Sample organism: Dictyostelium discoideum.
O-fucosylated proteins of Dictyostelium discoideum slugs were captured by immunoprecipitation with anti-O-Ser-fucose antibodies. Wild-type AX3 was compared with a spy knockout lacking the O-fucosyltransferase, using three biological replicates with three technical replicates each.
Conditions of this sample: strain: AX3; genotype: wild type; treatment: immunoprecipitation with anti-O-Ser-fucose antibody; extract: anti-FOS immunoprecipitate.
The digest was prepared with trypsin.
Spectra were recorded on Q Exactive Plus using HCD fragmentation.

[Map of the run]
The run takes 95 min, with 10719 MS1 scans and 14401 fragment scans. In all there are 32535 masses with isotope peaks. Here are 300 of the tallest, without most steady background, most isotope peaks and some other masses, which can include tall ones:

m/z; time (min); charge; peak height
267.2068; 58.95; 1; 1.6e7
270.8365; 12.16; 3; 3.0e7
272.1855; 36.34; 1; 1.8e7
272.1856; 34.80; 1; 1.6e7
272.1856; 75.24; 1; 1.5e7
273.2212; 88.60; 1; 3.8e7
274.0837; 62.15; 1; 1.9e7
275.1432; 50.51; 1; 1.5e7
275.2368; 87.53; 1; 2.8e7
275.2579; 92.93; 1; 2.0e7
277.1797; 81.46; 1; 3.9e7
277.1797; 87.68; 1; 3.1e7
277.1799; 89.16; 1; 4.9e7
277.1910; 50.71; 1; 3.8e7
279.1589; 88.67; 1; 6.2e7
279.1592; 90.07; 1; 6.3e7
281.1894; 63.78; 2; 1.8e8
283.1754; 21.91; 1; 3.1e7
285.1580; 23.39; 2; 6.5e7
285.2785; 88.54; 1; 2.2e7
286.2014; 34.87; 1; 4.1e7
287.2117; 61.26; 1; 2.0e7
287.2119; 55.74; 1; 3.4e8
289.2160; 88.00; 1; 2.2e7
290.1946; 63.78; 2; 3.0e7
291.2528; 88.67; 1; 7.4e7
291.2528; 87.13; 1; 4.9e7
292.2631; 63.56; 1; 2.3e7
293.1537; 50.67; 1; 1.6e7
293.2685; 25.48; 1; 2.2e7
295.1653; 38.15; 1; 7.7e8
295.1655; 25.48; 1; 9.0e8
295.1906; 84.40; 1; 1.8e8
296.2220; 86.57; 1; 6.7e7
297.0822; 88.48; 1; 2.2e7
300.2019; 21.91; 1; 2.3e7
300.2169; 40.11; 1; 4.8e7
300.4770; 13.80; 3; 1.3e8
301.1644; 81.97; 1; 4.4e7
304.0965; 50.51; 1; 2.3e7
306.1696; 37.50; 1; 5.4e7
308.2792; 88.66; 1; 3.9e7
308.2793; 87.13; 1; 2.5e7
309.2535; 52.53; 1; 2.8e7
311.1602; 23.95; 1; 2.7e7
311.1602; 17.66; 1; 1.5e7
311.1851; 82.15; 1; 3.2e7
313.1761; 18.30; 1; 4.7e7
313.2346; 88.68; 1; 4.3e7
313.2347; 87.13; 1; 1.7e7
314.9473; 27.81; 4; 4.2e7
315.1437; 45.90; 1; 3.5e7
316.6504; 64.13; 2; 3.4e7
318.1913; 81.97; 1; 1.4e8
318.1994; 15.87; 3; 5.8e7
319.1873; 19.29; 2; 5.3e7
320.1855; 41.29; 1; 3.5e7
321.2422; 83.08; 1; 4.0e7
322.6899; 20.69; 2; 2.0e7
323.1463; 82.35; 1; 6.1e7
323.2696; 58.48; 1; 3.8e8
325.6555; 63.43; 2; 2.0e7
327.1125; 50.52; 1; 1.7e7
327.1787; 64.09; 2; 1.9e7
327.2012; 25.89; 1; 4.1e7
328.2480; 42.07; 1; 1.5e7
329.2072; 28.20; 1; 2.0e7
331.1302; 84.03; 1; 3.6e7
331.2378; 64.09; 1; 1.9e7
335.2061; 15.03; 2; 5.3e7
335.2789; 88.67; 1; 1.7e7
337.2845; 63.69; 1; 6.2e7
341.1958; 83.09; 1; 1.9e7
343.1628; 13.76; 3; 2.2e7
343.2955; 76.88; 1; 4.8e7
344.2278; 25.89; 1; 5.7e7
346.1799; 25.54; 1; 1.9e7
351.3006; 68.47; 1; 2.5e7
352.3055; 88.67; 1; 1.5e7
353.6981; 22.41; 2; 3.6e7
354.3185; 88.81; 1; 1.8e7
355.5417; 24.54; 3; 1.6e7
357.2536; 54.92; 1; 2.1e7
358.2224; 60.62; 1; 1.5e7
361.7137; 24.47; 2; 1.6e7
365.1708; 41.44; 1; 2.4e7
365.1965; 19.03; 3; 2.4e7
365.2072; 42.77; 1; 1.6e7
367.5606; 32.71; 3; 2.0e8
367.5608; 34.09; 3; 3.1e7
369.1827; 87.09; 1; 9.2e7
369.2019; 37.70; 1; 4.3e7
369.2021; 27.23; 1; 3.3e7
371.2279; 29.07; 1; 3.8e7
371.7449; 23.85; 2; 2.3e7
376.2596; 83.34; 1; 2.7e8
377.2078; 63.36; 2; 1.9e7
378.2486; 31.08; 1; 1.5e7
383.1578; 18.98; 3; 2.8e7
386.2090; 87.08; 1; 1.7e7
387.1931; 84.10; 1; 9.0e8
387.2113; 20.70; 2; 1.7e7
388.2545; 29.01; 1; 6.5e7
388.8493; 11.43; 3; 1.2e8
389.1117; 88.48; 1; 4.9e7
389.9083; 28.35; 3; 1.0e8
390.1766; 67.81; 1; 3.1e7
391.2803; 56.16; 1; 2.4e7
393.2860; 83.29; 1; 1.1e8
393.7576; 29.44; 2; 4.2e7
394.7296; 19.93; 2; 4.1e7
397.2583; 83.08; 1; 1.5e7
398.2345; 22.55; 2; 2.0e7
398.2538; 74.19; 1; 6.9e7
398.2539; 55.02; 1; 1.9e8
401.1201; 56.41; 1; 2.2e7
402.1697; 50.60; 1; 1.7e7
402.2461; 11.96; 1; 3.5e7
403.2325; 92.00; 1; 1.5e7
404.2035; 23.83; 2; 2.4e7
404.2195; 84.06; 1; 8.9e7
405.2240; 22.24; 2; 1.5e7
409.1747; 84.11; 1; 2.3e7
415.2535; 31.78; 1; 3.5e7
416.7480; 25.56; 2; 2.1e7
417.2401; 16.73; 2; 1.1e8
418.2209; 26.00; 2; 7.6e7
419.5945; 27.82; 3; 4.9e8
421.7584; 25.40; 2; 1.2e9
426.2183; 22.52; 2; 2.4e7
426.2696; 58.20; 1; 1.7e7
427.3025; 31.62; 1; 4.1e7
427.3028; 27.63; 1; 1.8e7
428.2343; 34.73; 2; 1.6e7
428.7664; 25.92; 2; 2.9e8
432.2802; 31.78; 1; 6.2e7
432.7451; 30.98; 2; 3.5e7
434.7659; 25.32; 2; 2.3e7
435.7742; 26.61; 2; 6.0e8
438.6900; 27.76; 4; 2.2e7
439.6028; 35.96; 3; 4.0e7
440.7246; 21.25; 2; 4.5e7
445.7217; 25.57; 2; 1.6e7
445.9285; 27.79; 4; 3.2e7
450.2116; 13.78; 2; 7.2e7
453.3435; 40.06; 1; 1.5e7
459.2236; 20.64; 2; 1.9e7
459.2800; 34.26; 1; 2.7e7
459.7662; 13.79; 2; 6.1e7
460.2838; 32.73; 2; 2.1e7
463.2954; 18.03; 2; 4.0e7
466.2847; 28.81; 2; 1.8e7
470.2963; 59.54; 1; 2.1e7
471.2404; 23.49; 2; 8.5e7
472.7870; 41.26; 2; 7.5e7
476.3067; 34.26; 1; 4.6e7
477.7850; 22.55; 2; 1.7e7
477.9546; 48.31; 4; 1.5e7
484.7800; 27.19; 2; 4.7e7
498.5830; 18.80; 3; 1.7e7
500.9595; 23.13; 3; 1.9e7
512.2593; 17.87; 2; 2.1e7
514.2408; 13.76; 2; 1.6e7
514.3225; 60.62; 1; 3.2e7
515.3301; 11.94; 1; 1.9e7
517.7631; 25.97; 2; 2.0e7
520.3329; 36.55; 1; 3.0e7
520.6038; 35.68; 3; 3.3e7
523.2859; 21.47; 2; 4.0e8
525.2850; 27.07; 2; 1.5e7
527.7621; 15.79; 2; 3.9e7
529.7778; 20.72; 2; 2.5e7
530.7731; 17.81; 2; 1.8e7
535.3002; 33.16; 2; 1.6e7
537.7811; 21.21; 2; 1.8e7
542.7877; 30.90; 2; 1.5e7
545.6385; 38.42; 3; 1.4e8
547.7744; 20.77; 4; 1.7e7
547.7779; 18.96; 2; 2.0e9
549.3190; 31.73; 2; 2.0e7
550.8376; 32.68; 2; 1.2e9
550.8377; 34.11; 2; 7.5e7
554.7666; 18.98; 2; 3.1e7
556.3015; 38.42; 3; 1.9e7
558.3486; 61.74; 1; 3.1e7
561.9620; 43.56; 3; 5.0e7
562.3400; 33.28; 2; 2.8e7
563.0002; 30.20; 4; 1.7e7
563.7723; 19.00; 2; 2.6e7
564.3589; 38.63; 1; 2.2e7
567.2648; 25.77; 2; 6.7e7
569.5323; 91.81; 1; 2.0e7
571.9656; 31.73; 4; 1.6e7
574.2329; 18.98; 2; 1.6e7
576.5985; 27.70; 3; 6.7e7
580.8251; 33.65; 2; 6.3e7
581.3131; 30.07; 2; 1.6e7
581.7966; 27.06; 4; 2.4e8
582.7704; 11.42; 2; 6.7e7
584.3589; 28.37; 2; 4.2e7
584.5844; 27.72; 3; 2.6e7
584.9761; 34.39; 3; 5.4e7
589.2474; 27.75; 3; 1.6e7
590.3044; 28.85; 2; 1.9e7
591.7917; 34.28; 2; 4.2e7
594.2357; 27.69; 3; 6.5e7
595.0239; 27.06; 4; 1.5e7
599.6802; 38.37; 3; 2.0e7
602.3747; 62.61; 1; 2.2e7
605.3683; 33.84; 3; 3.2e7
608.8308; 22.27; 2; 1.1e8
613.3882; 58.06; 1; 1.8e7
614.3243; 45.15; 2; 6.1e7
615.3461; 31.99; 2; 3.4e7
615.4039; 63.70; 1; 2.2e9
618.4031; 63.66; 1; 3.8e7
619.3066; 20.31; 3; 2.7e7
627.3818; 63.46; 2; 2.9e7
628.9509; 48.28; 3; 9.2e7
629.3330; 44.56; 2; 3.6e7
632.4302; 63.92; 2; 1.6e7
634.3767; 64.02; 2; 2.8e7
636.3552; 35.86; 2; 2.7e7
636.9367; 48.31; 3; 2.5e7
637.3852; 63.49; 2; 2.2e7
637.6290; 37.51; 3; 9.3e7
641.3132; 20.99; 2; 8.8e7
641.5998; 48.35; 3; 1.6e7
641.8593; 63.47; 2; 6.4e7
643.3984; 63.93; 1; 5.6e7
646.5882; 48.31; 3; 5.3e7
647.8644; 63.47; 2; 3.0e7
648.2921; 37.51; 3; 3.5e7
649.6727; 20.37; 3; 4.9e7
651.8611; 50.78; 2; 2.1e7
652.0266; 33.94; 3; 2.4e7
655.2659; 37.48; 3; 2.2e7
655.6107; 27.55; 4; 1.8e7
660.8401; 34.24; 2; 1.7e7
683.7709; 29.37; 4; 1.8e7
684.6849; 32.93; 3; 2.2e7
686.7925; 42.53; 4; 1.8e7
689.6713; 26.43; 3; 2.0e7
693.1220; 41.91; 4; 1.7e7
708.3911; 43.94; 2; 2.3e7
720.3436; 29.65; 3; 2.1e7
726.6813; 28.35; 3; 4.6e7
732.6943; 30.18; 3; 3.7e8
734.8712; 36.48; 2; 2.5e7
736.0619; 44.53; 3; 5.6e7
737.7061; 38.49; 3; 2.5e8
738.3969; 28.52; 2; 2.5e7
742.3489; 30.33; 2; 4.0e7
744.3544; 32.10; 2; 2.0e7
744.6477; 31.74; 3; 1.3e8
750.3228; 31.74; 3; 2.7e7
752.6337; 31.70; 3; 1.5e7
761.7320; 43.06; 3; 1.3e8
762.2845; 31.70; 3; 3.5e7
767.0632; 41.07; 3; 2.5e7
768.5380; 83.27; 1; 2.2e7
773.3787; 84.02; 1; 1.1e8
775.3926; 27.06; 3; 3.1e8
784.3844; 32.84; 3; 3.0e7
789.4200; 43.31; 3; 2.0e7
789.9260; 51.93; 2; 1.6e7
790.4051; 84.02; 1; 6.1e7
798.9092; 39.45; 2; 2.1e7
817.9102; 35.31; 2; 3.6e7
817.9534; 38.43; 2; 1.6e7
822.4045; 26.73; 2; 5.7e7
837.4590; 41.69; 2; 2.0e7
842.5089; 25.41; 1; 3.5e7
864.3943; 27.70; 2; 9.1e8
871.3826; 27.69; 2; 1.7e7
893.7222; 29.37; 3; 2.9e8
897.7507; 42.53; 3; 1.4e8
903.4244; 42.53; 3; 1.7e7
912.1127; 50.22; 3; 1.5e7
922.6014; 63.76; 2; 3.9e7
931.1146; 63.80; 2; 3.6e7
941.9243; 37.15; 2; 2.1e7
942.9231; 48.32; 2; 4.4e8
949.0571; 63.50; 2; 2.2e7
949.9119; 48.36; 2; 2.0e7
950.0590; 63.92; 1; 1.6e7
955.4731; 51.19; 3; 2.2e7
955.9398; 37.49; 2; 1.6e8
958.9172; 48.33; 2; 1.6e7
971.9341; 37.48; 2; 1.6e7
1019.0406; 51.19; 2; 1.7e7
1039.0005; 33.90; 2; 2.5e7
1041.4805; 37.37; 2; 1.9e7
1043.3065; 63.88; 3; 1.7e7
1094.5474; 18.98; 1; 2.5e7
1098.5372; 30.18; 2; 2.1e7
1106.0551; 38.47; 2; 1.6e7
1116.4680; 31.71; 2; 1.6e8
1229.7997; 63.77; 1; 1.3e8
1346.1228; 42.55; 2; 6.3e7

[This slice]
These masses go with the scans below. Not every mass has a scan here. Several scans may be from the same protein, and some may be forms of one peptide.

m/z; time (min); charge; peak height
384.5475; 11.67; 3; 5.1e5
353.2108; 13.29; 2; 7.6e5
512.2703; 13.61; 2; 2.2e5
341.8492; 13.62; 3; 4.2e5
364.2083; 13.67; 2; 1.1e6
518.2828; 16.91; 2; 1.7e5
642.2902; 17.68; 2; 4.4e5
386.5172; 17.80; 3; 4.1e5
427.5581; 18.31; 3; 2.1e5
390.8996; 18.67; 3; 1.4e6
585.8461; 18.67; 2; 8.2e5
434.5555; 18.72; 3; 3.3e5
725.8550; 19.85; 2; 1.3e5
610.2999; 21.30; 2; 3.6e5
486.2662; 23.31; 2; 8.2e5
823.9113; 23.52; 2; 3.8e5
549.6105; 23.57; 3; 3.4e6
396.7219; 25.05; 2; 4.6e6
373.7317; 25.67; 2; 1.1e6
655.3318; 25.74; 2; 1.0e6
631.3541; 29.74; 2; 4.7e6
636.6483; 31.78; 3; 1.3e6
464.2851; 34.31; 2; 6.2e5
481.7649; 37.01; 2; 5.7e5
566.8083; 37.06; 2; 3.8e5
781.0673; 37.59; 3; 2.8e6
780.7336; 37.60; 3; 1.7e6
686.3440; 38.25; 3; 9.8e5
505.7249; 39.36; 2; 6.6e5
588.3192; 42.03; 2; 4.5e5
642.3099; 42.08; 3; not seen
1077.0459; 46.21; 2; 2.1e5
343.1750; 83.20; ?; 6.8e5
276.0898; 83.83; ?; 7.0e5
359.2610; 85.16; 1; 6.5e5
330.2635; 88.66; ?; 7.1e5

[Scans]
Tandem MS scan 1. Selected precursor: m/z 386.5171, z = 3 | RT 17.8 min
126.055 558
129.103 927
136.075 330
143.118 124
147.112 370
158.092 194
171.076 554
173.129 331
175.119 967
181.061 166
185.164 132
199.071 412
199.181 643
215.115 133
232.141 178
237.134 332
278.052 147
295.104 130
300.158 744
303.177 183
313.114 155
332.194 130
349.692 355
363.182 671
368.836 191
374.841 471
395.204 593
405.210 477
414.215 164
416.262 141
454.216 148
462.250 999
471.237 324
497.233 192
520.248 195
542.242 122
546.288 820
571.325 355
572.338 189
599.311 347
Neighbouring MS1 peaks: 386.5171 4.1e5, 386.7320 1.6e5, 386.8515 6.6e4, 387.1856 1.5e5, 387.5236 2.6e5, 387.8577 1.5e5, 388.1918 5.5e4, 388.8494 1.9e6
Putative IDs:
1. ESNEVHVMGR (prob. 99%)
Assigned peaks:
462.250	y4
175.119	y1
300.158	y5++
363.182	y3
405.210	y7-H2O++
199.071	b2-H2O
349.692	y6++
599.311	y5
237.134	int. VH
471.237	y8++
158.092	y1-NH3
232.141	y2
414.215	y7++
313.114	b3-H2O
215.115	y2-NH3

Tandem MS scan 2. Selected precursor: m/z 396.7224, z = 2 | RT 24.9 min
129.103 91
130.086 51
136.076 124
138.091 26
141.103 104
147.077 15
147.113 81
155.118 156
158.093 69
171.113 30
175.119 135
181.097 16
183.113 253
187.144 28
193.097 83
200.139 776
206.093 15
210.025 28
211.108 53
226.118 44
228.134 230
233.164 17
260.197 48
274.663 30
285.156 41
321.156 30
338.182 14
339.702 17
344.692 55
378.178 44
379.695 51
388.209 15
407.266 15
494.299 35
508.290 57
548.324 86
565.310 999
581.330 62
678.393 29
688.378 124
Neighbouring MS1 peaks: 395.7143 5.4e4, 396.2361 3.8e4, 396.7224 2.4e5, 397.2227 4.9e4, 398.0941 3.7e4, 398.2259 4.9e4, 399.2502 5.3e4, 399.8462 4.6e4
Putative IDs:
1. NIGLGYR (prob. 85%)
Assigned peaks:
565.310	y5
200.139	a2
228.134	b2
175.119	y1
136.076	immonium Y
158.093	y1-NH3
508.290	y4
211.108	b2-NH3
378.178	y3-NH3
285.156	b3
321.156	y2-NH3
171.113	int. IG
678.393	y6
339.702	y6++
388.209	prec-NH3++
338.182	y2

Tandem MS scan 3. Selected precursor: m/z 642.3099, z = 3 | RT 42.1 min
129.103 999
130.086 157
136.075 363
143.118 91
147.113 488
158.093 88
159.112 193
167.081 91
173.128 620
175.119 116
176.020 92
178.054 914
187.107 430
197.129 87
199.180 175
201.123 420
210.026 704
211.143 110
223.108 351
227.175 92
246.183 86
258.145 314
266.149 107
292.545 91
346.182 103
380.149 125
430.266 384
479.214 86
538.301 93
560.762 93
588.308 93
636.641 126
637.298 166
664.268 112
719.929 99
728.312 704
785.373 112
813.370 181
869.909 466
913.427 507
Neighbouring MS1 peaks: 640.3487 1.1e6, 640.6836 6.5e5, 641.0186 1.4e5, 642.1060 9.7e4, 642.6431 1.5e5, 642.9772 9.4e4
Putative IDs: not identified

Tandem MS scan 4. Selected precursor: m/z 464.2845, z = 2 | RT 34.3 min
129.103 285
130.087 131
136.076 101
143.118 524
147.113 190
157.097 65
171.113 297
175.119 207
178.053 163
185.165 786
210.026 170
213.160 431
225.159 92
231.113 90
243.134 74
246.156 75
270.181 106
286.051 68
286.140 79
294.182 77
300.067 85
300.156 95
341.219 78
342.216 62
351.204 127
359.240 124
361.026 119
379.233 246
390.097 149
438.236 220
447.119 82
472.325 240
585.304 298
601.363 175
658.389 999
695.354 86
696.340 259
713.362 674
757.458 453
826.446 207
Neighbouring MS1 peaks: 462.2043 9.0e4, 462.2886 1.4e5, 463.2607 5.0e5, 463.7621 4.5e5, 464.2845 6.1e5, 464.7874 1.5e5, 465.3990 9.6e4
Putative IDs:
1. GLVGEIIAR (prob. 99%)
Assigned peaks:
658.389	y6
143.118	a2
757.458	y7
171.113	b2
129.103	int. VG-CO
379.233	y7++
472.325	y4
438.236	b5-H2O
175.119	y1
601.363	y5
359.240	y3
270.181	b3
300.156	int. GEI
286.140	int. VGE
246.156	y2
243.134	int. EI
157.097	int. VG
342.216	y3-NH3
Probable co-eluting peptide: VLQFSGFK, charge 2, m/z 463.26; its peaks: y1 147.113, b2 213.160, y2 294.182, b3 341.219, y3 351.204, y5 585.304, y6 713.362, y7 826.446

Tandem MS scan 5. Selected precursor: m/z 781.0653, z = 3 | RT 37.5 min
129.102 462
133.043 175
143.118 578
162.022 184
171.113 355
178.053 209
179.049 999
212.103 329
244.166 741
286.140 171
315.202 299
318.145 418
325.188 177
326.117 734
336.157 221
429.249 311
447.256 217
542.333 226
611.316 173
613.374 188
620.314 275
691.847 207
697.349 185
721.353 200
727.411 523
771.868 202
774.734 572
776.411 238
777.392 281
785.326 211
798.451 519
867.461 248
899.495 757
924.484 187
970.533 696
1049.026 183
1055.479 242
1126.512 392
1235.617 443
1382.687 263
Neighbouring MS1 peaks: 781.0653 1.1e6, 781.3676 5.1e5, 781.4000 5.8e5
Putative IDs:
1. GLDEKPNIGLDSMATANALNAPK selected as M+1 (prob. 99%)
Assigned peaks:
899.495	y9
244.166	y2
970.533	y10
143.118	a2
774.734	prec-H2O+++
727.411	y7
798.451	y8
129.102	y1-H2O
171.113	b2
212.103	int. PN
429.249	y4
315.202	y3
620.314	b12++
867.461	b8
542.333	y5
771.868	b15++
721.353	b14++
613.374	y6
924.484	b9
1049.026	b21++
325.188	int. PNI
611.316	b12-H2O++
286.140	b3

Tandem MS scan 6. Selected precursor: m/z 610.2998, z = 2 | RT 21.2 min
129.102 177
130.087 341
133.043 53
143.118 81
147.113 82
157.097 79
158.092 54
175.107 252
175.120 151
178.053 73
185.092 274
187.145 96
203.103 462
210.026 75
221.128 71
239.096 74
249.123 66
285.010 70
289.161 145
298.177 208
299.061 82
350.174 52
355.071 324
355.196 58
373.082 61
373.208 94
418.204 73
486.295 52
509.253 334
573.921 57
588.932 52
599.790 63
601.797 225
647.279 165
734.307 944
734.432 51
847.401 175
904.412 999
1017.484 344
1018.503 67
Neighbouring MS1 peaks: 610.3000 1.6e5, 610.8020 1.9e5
Putative IDs:
1. TTIGISNDENR (prob. 99%)
Assigned peaks:
904.412	y8
734.307	y6
203.103	b2
1017.484	y9
509.253	y9++
185.092	b2-H2O
175.107	a2
601.797	prec-NH3++
298.177	b3-H2O
847.401	y7
647.279	y5
175.120	y1
289.161	y2
373.208	b4
418.204	y3
355.196	b4-H2O
158.092	y1-NH3
486.295	b5

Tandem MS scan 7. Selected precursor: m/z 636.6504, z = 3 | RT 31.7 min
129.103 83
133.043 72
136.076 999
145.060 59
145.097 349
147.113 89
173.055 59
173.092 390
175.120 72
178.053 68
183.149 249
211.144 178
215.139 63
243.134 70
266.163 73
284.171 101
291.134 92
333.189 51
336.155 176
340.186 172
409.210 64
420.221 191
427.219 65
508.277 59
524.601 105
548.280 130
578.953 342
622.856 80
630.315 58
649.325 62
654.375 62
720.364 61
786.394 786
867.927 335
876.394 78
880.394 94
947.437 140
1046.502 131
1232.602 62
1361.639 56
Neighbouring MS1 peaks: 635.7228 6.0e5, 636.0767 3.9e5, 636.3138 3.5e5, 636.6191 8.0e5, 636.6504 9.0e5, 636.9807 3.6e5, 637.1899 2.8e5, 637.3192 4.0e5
Putative IDs:
1. TAYPLESVVANNNSYHK selected as M+1 (prob. 99%)
Assigned peaks:
136.076	immonium Y
786.394	y14++
173.092	b2
145.097	a2
578.953	y15+++
867.927	y15++
183.149	int. PL-CO
211.144	int. PL
336.155	b3
340.186	int. PLE
947.437	y8
1046.502	y9
524.601	y14+++
284.171	y2
147.113	y1
129.103	y1-H2O
876.394	y7
266.163	y2-H2O
243.134	int. LE
427.219	int. PLES
215.139	int. LE-CO
1232.602	y11
630.315	prec-H2O+++
1361.639	y12

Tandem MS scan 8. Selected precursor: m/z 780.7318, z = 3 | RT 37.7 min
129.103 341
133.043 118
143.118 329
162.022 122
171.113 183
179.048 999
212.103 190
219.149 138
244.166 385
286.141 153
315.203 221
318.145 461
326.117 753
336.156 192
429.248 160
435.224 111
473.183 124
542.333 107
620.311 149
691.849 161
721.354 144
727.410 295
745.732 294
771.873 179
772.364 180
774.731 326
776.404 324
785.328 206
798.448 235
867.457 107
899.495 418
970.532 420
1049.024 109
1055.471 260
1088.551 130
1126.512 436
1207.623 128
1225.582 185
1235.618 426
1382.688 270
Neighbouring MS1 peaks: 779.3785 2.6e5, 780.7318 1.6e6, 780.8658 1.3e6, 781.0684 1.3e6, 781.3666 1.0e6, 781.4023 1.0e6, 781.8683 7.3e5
Putative IDs:
1. GLDEKPNIGLDSMATANALNAPK (prob. 99%)
Assigned peaks:
970.532	y10
899.495	y9
244.166	y2
129.103	y1-H2O
143.118	a2
774.731	prec-H2O+++
727.410	y7
798.448	y8
315.203	y3
171.113	b2
771.873	b15++
429.248	y4
286.141	b3
620.311	b12++
721.354	b14++
1049.024	b21++
867.457	b8
542.333	y5
Probable co-eluting peptide: STFVANRPNTFFC(cam), charge 2, m/z 780.87; its peaks: y1 179.048, y2 326.117, b3 336.156, b4 435.224, y3 473.183, b7 776.404, y6 785.328, y8 1055.471, b10 1088.551, y9 1126.512, y10 1225.582, b11 1235.618, b12 1382.688

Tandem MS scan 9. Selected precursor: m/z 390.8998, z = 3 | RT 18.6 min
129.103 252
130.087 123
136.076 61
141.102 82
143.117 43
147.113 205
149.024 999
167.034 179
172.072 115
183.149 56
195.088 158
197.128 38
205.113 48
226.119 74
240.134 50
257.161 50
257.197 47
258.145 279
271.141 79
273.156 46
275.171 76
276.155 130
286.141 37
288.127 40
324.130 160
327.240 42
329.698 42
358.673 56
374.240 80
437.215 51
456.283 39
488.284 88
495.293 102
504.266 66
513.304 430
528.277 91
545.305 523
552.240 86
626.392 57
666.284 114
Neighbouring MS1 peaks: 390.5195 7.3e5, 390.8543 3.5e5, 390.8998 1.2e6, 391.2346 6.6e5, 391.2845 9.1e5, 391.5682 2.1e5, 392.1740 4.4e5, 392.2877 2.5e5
Putative IDs:
1. KVVEGLGNVQK (prob. 99%)
Assigned peaks:
545.305	y5
513.304	b5
258.145	y2-NH3
129.103	y1-H2O
147.113	y1
130.087	y1-NH3
172.072	int. GN
495.293	b5-H2O
528.277	y5-NH3
488.284	y4
374.240	y3
271.141	int. GNV
275.171	y2
626.392	b6
257.161	y2-H2O
273.156	y5++
329.698	y6++
327.240	b3
456.283	b4
286.141	int. VEG

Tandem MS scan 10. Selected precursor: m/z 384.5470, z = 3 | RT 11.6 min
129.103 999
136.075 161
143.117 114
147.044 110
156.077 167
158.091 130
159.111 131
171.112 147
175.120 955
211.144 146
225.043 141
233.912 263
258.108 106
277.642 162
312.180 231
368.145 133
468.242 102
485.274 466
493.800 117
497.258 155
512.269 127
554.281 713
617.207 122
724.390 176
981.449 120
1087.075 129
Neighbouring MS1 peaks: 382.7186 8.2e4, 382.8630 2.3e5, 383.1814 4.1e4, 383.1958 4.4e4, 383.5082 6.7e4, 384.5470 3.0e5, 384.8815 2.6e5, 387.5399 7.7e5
Putative IDs:
1. KVAEGLGNAHR (prob. 99%)
Assigned peaks:
175.120	y1
554.281	y5
485.274	b5
312.180	y2
724.390	y7
277.642	y5++
497.258	y4
171.112	int. VA
211.144	b2-NH3
158.091	y1-NH3
512.269	y10++
143.117	int. VA-CO
258.108	int. AEG
468.242	b5-NH3

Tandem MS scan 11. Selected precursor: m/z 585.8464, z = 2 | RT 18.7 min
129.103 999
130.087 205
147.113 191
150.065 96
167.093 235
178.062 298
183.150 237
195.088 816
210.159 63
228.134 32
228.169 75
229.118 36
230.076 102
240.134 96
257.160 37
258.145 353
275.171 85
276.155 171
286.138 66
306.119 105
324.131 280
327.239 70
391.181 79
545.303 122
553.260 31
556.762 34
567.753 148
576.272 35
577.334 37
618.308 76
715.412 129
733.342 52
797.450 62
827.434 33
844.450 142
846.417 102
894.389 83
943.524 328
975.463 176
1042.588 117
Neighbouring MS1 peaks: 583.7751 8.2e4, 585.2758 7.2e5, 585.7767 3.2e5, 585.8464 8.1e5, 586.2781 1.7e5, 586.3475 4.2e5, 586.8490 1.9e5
The same neutral mass as scan 9, in a different charge state and at about the same time. Shared peaks include that scan's b3, y1, y2 and y5.
Putative IDs:
1. KVVEGLGNVQK (prob. 99%)
Assigned peaks:
129.103	y1-H2O
258.145	y2-NH3
943.524	y9
130.087	y1-NH3
147.113	y1
844.450	y8
715.412	y7
545.303	y5
1042.588	y10
275.171	y2
228.169	b2
327.239	b3
286.138	int. VEG
210.159	b2-H2O
797.450	b8
257.160	y2-H2O
577.334	prec-NH3++
827.434	y8-NH3
228.134	int. GLG
Probable co-eluting peptide: GHELDNLDEK, charge 2, m/z 585.28; its peaks: b2 195.088, y2 276.155, b3 324.131, y3 391.181, y5 618.308, y7 846.417, b8 894.389, y8 975.463

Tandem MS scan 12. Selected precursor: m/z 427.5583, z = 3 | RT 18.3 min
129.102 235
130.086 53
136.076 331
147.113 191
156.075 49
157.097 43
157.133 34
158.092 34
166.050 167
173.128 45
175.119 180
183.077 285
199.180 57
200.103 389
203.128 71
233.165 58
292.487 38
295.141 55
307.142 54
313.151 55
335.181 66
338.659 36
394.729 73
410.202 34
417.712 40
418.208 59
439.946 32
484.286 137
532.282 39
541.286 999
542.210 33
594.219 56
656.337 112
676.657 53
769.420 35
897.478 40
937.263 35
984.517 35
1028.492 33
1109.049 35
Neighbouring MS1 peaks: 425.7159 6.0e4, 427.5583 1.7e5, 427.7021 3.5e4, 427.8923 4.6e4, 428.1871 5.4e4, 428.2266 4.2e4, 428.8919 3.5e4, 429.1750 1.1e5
Putative IDs:
1. AQPSQLGDHSLK (prob. 99%)
Assigned peaks:
541.286	y10++
200.103	b2
183.077	b2-NH3
129.102	y1-H2O
147.113	y1
484.286	y4
656.337	y6
313.151	int. QPS
295.141	int. QPS-H2O
130.086	y1-NH3
897.478	y8
532.282	y10-H2O++
769.420	y7
984.517	y9

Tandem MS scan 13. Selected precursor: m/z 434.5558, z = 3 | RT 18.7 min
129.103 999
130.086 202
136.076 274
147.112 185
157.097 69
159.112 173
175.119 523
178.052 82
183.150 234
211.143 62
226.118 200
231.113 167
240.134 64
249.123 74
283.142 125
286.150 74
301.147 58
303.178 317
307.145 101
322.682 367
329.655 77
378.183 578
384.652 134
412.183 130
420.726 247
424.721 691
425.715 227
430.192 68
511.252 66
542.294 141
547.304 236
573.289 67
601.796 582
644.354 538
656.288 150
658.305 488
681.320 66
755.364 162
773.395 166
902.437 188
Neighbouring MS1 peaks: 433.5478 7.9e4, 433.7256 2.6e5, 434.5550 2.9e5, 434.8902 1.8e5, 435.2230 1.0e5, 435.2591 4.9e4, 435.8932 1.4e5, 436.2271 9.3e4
Putative IDs:
1. VGDKEEPIMQR (prob. 99%)
Assigned peaks:
129.103	a2
601.796	y10++
378.183	b7++
644.354	y5
175.119	y1
658.305	b6
322.682	y5++
303.178	y2
547.304	y4
183.150	int. PI-CO
425.715	b8-H2O++
902.437	y7
773.395	y6
755.364	b7
329.655	b6++
286.150	y2-NH3
157.097	b2
430.192	int. GDKE
573.289	y9++
511.252	b5-H2O
211.143	int. PI

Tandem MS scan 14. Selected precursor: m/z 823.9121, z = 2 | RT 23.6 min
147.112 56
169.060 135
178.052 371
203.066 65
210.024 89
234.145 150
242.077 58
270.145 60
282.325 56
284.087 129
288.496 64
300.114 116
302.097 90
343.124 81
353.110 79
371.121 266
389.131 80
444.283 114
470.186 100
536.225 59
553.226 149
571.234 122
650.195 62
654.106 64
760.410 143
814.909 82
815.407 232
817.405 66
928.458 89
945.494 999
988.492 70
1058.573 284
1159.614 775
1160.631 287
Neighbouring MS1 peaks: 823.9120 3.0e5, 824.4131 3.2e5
Putative IDs:
1. EGDSVTIGQC(cam)RPLSK (prob. 99%)
Assigned peaks:
945.494	y8
1159.614	y10
1058.573	y9
371.121	b4-H2O
815.407	prec-NH3++
234.145	y2
760.410	y6
169.060	b2-H2O
284.087	b3-H2O
571.234	b6-H2O
444.283	y4
470.186	b5-H2O
302.097	b3
928.458	y8-NH3
814.909	prec-H2O++
389.131	b4
203.066	int. DS
147.112	y1

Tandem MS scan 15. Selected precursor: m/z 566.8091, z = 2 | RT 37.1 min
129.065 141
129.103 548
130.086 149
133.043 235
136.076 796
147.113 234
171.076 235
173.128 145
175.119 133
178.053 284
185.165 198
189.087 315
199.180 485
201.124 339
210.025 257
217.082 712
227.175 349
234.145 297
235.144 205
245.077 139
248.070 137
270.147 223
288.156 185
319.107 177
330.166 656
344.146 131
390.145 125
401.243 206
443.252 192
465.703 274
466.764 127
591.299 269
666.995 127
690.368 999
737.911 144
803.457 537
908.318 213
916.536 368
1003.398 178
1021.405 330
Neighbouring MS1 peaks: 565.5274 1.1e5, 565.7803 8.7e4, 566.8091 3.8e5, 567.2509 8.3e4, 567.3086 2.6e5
Putative IDs:
1. TDLIVDELSK (prob. 99%)
Assigned peaks:
690.368	y6
217.082	b2
330.166	b3
129.103	y1-H2O
803.457	y7
199.180	int. LI-CO
916.536	y8
227.175	int. LI
201.124	int. LS
189.087	a2
234.145	y2
591.299	y5
147.113	y1
443.252	b4
130.086	y1-NH3
173.128	int. LS-CO
245.077	int. DE
344.146	int. VDE

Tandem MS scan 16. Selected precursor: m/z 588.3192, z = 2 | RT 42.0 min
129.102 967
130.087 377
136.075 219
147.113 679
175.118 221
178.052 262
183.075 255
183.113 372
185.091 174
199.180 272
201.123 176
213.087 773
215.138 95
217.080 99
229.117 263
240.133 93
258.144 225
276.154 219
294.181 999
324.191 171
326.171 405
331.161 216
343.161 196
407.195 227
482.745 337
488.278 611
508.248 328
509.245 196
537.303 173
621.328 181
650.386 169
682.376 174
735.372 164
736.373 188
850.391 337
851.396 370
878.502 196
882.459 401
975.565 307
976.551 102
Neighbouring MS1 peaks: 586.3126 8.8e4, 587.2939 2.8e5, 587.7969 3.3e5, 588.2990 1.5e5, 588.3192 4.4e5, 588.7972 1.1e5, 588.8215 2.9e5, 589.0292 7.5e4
Putative IDs:
1. (ac)-SAPDILKDFK (prob. 99%)
Assigned peaks:
294.181	y2
129.102	y1-H2O
147.113	y1
488.278	y8++
326.171	int. PDI
882.459	b8
130.087	y1-NH3
508.248	b5-H2O
975.565	y8
183.075	b2-H2O
878.502	y7
621.328	b6-H2O
682.376	int. PDILKD
537.303	y4
650.386	y5

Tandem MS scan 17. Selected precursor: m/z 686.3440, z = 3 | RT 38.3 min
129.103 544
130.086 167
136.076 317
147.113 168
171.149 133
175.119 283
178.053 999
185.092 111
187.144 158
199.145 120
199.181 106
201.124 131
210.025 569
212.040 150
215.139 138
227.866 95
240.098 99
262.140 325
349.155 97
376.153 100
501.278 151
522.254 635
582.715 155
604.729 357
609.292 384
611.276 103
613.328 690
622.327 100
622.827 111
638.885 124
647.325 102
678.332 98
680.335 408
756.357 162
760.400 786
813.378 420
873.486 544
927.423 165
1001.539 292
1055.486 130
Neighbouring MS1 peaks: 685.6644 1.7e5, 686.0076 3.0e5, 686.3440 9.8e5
Putative IDs:
1. IIRDDFLQQNGFSPYDK selected as M+1 (prob. 99%)
Assigned peaks:
760.400	b6
613.328	b5
522.254	y4
129.103	y1-H2O
873.486	b7
813.378	y7
680.335	prec-NH3+++
609.292	y5
262.140	y2
136.076	immonium Y
1001.539	b8
147.113	y1
130.086	y1-NH3
927.423	y8
756.357	y6
501.278	b8++
1055.486	y9
185.092	int. SP
622.827	b10++ 13C
199.181	a2
622.327	b10++
376.153	int. PYD

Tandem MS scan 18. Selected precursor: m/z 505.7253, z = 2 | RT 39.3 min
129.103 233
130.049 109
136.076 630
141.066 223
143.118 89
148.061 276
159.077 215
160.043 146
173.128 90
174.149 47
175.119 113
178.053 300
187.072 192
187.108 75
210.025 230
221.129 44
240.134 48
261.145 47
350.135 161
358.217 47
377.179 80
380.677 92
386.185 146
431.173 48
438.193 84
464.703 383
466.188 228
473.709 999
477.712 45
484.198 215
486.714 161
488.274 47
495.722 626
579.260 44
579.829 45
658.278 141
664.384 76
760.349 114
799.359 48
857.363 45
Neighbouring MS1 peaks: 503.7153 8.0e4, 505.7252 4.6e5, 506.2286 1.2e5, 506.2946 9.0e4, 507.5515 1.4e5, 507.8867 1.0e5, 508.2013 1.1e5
Putative IDs: no peptide assigned

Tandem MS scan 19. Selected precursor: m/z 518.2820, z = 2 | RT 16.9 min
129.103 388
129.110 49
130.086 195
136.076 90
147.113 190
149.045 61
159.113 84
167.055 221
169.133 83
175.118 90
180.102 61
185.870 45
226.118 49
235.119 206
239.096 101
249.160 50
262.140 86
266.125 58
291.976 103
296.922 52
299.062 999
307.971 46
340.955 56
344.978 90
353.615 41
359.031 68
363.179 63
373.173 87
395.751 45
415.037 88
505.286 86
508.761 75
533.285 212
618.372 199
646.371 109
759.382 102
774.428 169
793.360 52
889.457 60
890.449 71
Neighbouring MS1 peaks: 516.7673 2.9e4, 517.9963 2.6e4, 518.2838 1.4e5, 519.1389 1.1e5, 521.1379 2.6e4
Putative IDs:
1. RQTFLQDK (prob. 85%)
Assigned peaks:
129.103	y1-H2O
533.285	b4
618.372	a5
130.086	y1-NH3
147.113	y1
774.428	b6
646.371	b5
373.173	y3-NH3
262.140	y2
889.457	b7

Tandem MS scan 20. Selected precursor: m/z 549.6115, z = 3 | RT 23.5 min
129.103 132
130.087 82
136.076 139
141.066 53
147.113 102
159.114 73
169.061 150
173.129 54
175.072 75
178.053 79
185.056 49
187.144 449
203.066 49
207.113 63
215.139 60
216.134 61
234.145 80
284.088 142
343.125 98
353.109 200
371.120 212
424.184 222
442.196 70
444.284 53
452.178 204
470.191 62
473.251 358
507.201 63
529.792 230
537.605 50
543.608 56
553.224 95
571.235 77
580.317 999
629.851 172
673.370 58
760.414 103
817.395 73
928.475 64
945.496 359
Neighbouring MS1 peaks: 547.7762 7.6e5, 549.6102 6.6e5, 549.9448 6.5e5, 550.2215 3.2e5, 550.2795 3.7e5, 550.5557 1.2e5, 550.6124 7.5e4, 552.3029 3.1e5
Same neutral mass as scan 14, in a different charge state and at about the same time. The peaks in common include scan 14's y1, y2, y4, y6 and y8.
Putative IDs:
1. EGDSVTIGQC(cam)RPLSK (prob. 99%)
Assigned peaks:
580.317	y10++
187.144	int. TI-CO
945.496	y8
473.251	y8++
529.792	y9++
371.120	b4-H2O
629.851	y11++
169.061	b2-H2O
284.088	b3-H2O
129.103	y1-H2O
760.414	y6
147.113	y1
130.087	y1-NH3
234.145	y2
571.235	b6-H2O
175.072	int. DS-CO
928.475	y8-NH3
470.191	b5-H2O
216.134	y2-H2O
215.139	int. TI
673.370	y12++
543.608	prec-H2O+++
444.284	y4
203.066	int. DS
185.056	int. DS-H2O

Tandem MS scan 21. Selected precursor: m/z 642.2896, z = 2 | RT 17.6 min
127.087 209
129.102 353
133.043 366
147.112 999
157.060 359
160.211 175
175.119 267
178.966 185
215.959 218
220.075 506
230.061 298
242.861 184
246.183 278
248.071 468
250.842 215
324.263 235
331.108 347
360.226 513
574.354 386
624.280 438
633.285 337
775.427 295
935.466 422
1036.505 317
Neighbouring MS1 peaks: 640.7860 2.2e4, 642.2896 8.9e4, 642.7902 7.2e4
Putative IDs:
1. C(cam)STC(cam)NSTLNVK (prob. 99%)
Assigned peaks:
147.112	y1
360.226	y3
220.075	a2
248.071	b2
935.466	y8
574.354	y5
133.043	a1
129.102	y1-H2O
331.108	b3-H2O
633.285	prec-H2O++
1036.505	y9
230.061	b2-H2O
775.427	y7
246.183	y2

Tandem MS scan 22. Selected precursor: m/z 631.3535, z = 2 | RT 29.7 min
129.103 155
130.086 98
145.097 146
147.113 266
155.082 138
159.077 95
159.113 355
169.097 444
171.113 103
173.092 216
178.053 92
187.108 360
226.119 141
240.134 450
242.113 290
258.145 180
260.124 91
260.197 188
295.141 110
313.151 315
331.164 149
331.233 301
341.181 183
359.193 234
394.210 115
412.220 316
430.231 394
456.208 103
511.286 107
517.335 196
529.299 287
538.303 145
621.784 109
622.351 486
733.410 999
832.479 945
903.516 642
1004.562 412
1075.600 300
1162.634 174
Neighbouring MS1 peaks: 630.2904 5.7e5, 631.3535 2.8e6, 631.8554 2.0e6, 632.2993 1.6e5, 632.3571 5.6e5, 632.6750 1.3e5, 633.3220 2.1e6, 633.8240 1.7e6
Putative IDs:
1. VSATAVTDSVALK (prob. 99%)
Assigned peaks:
733.410	y7
832.479	y8
903.516	y9
622.351	prec-H2O++
240.134	b3-H2O
169.097	b2-H2O
1004.562	y10
430.231	b5
187.108	b2
159.113	a2
412.220	b5-H2O
331.233	y3
1075.600	y11
242.113	int. SAT-H2O
529.299	b6
147.113	y1
359.193	b4
173.092	int. AT
517.335	y5
260.197	y2
341.181	b4-H2O
258.145	b3
1162.634	y12
129.103	y1-H2O
331.164	int. SATA
145.097	int. AT-CO
538.303	y11++
155.082	int. AT-H2O
511.286	b6-H2O
171.113	int. AV
130.086	y1-NH3
159.077	int. SA
260.124	int. SAT

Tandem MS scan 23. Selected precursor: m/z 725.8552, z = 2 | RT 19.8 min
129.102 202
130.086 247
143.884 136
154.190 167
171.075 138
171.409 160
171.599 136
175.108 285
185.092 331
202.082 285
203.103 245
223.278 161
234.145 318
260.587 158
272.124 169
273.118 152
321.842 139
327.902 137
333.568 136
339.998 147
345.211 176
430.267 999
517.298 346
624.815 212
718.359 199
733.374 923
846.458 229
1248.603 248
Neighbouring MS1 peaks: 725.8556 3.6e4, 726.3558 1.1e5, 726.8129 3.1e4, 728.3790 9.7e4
Putative IDs:
1. TTSSNNITDSPVSK (prob. 90%)
Assigned peaks:
430.267	y4
733.374	y7
517.298	y5
185.092	b2-H2O
234.145	y2
175.108	a2
202.082	int. SN
1248.603	y12
130.086	y1-NH3
203.103	b2
846.458	y8
129.102	y1-H2O
272.124	b3-H2O

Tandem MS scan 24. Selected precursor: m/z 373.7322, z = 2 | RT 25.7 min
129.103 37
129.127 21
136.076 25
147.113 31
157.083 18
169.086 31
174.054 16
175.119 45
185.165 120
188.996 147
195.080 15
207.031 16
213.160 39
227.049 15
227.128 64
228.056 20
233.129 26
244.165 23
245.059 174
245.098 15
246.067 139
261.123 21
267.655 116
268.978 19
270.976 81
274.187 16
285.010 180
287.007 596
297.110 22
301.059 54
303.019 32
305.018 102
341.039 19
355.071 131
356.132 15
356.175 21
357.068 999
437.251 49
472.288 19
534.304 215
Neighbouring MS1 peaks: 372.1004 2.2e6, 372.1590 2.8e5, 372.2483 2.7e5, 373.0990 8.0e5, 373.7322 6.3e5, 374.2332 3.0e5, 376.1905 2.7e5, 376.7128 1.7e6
Putative IDs: unassigned

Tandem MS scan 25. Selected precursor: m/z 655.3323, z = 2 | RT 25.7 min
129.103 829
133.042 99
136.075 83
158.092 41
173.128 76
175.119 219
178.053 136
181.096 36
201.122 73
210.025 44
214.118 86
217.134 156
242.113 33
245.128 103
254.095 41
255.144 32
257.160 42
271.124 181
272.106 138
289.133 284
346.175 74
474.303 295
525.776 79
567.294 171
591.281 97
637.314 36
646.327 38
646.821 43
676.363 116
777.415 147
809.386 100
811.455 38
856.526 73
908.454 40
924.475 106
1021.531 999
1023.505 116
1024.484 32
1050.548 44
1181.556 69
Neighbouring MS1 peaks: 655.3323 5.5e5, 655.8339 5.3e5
Putative IDs:
1. KC(cam)PFTSDVSIR (prob. 99%)
Assigned peaks:
1021.531	y9
474.303	y4
289.133	b2
175.119	y1
271.124	b2-H2O
217.134	int. PF-CO
777.415	y7
272.106	b2-NH3
676.363	y6
924.475	y8
245.128	int. PF
133.042	immonium C(cam)
591.281	y10++
173.128	int. SI-CO
346.175	int. PFT
201.122	int. SI
1181.556	y10
646.821	prec-NH3++
158.092	y1-NH3
646.327	prec-H2O++

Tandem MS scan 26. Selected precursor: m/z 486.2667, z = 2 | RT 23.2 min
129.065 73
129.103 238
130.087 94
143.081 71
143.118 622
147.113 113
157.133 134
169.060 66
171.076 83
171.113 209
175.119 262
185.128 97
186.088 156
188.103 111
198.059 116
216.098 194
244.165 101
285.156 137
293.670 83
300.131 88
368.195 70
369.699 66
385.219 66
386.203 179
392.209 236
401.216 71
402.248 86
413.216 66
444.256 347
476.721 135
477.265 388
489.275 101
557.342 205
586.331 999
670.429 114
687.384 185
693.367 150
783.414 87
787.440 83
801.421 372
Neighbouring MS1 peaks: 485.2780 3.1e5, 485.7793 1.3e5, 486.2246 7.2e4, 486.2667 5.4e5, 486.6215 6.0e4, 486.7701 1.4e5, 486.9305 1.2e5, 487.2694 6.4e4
Putative IDs:
1. GINTPSLNR (prob. 99%)
Assigned peaks:
586.331	y5
143.118	a2
477.265	prec-H2O++
801.421	y7
175.119	y1
392.209	y7-H2O++
171.113	b2
216.098	int. NT
687.384	y6
386.203	b4
285.156	b3
188.103	int. NT-CO
489.275	y4
783.414	y7-H2O
402.248	y3
293.670	y5++
401.216	y7++
368.195	b4-H2O
385.219	y3-NH3

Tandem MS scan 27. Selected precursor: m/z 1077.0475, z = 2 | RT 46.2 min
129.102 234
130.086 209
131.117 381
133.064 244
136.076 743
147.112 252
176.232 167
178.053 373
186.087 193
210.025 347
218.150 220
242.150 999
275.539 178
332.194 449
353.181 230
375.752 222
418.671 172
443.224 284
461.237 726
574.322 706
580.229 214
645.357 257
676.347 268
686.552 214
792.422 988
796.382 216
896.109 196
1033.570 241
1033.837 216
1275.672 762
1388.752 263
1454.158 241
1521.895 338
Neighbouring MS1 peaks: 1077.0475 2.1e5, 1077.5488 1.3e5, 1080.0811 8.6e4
Putative IDs:
1. LQGSYDTLNQQIFALENAK (prob. 99%)
Assigned peaks:
242.150	b2
792.422	y7
1275.672	y11
136.076	immonium Y
461.237	y4
574.322	y5
332.194	y3
443.224	y4-H2O
1388.752	y12
645.357	y6
147.112	y1
1033.570	y9
129.102	y1-H2O
218.150	y2
130.086	y1-NH3
186.087	int. QG

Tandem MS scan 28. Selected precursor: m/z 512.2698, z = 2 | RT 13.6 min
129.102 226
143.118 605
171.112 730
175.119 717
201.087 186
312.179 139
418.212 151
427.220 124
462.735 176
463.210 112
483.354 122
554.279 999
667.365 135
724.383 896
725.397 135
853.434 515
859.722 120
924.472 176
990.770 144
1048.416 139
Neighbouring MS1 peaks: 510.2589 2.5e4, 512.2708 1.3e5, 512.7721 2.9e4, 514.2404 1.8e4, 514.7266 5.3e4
Relative to scan 10, the neutral mass is about 128.09 Da lighter. Shared peaks include that scan's y1, y2, y5 and y7.
Putative IDs:
1. VAEGLGNAHR (prob. 99%)
Assigned peaks:
554.279	y5
724.383	y7
171.112	b2
175.119	y1
143.118	a2
853.434	y8
201.087	int. AE
924.472	y9
462.735	y9++
418.212	y8-H2O++
312.179	y2
667.365	y6
427.220	y8++

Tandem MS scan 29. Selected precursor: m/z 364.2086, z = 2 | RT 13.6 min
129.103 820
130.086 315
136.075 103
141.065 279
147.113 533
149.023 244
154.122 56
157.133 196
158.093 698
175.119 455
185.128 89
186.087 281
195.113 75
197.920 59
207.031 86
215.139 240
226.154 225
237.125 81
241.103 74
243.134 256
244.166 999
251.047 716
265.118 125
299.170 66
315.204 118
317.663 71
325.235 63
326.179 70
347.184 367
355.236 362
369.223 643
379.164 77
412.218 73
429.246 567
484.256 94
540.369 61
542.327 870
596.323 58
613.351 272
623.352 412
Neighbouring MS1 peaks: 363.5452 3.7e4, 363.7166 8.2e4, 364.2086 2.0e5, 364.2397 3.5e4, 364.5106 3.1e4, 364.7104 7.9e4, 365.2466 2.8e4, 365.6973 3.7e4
Against scan 8, the neutral mass is about 1612.77 Da lighter. Recurring here: scan 8's y2, y3, y4 and y5.
Putative IDs:
1. NALNAPK (prob. 99%)
Assigned peaks:
244.166	y2
542.327	y5
129.103	y1-H2O
158.093	a2
429.246	y4
147.113	y1
130.086	y1-NH3
186.087	b2
226.154	y2-H2O
157.133	int. AL-CO
315.204	y3
484.256	b5
185.128	int. AL
412.218	y4-NH3
299.170	b3

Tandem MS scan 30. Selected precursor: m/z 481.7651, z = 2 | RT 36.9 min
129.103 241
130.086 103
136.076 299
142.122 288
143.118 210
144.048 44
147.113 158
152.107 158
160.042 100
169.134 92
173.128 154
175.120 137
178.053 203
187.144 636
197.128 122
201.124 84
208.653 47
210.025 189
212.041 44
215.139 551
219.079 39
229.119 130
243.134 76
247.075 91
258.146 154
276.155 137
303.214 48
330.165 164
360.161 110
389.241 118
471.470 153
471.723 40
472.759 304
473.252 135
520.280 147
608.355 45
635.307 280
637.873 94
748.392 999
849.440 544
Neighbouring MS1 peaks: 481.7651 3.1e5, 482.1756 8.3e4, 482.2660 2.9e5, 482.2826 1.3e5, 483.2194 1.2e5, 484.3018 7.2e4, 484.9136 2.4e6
Putative IDs:
1. LTLDMLEK (prob. 99%)
Assigned peaks:
748.392	y6
187.144	a2
215.139	b2
849.440	y7
472.759	prec-H2O++
635.307	y5
129.103	y1-H2O
330.165	int. TLD
147.113	y1
258.146	y2-H2O
520.280	y4
276.155	y2
473.252	prec-NH3++
229.119	int. LD
197.128	b2-H2O
389.241	y3
360.161	int. LDM
130.086	y1-NH3
247.075	int. DM
201.124	int. LD-CO
243.134	int. LE
219.079	int. DM-CO

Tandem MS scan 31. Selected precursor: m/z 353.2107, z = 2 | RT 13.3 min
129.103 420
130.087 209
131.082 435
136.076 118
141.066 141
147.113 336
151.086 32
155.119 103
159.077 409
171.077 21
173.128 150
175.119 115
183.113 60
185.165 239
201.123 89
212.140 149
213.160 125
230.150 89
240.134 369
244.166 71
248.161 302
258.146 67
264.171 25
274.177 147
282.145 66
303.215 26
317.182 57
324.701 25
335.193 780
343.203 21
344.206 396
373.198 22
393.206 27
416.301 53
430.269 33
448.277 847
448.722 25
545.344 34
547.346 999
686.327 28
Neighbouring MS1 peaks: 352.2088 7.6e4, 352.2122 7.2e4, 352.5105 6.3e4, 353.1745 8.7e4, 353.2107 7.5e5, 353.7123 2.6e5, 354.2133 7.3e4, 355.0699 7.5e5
Putative IDs:
1. GTVISTK (prob. 99%)
Assigned peaks:
547.346	y5
448.277	y4
335.193	y3
131.082	a2
129.103	y1-H2O
159.077	b2
344.206	prec-H2O++
240.134	b3-H2O
147.113	y1
248.161	y2
185.165	int. VI-CO
130.087	y1-NH3
173.128	int. TV-CO
274.177	y5++
141.066	b2-H2O
213.160	int. VI
230.150	a3
201.123	int. TV
258.146	b3
183.113	int. TV-H2O
317.182	y3-H2O
430.269	y4-H2O
324.701	y6++

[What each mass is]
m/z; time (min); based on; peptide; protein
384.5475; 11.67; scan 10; KVAEGLGNAHR; limE
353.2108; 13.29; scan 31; GTVISTK; rps11
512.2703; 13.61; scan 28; VAEGLGNAHR; limE
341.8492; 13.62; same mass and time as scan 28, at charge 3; VAEGLGNAHR; limE
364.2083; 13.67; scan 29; NALNAPK; limE (or a close relative)
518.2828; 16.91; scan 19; RQTFLQDK; chmp4
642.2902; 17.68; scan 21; C(cam)STC(cam)NSTLNVK; limE
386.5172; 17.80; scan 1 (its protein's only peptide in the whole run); ESNEVHVMGR; cmbC (rests on one peptide)
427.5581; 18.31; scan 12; AQPSQLGDHSLK; RRM Nup35-type domain-containing protein (Q75JH1)
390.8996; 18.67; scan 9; KVVEGLGNVQK; limE
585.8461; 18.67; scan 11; KVVEGLGNVQK; limE
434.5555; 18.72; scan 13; VGDKEEPIMQR; vatA
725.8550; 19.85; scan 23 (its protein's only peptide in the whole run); TTSSNNITDSPVSK; Uncharacterized protein (Q557C5) (rests on one peptide)
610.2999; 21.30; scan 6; TTIGISNDENR; rapgapB
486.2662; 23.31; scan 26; GINTPSLNR; vatA
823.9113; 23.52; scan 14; EGDSVTIGQC(cam)RPLSK; rps11
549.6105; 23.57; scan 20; EGDSVTIGQC(cam)RPLSK; rps11
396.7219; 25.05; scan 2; NIGLGYR; rps11
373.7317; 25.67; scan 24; unknown; -
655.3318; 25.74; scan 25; KC(cam)PFTSDVSIR; rps11
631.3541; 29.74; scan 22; VSATAVTDSVALK; limE
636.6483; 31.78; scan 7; TAYPLESVVANNNSYHK selected as M+1; limE
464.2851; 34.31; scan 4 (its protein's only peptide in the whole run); GLVGEIIAR; ndkC-1 (rests on one peptide)
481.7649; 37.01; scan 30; LTLDMLEK; chmp4
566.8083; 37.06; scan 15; TDLIVDELSK; RRM Nup35-type domain-containing protein (Q75JH1)
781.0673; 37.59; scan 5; GLDEKPNIGLDSMATANALNAPK selected as M+1; limE
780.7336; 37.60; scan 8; GLDEKPNIGLDSMATANALNAPK; limE
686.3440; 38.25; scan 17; IIRDDFLQQNGFSPYDK selected as M+1; vatA
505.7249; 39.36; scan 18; unknown; -
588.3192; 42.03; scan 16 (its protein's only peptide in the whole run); (ac)-SAPDILKDFK; DDB_G0291948 (rests on one peptide)
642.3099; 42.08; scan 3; unknown; -
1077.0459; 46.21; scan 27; LQGSYDTLNQQIFALENAK; chmp4
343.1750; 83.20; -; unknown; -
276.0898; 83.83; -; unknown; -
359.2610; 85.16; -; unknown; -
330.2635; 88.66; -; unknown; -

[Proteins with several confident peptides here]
- Scans 2, 14, 20, 25 and 31: 4 peptides of Small ribosomal subunit protein uS17 (rps11, Q54S90). These scans cover residues 37-43, 57-67, 73-79 and 119-133 of its 155 residues.
- Scans 5, 7, 8, 9, 10, 11, 21, 22, 28 and 29: 8 peptides of LIM domain-containing protein E (limE, O60952). These scans cover residues 13-29, 34-44 and 62-126 of its 199 residues. 1 of the peptides could also come from a close relative.
- Scans 12 and 15: 2 peptides of RRM Nup35-type domain-containing protein (DDB_G0276109, Q75JH1). These scans cover residues 396-405 and 467-478 of its 522 residues.
- Scans 13, 17 and 26: 3 peptides of V-type proton ATPase catalytic subunit A (vatA, P54647). These scans cover residues 122-130, 299-309 and 515-531 of its 618 residues.
- Scans 19, 27 and 30: 3 peptides of Charged multivesicular body protein 4 (chmp4, Q86H98). These scans cover residues 22-37 and 74-92 of its 215 residues.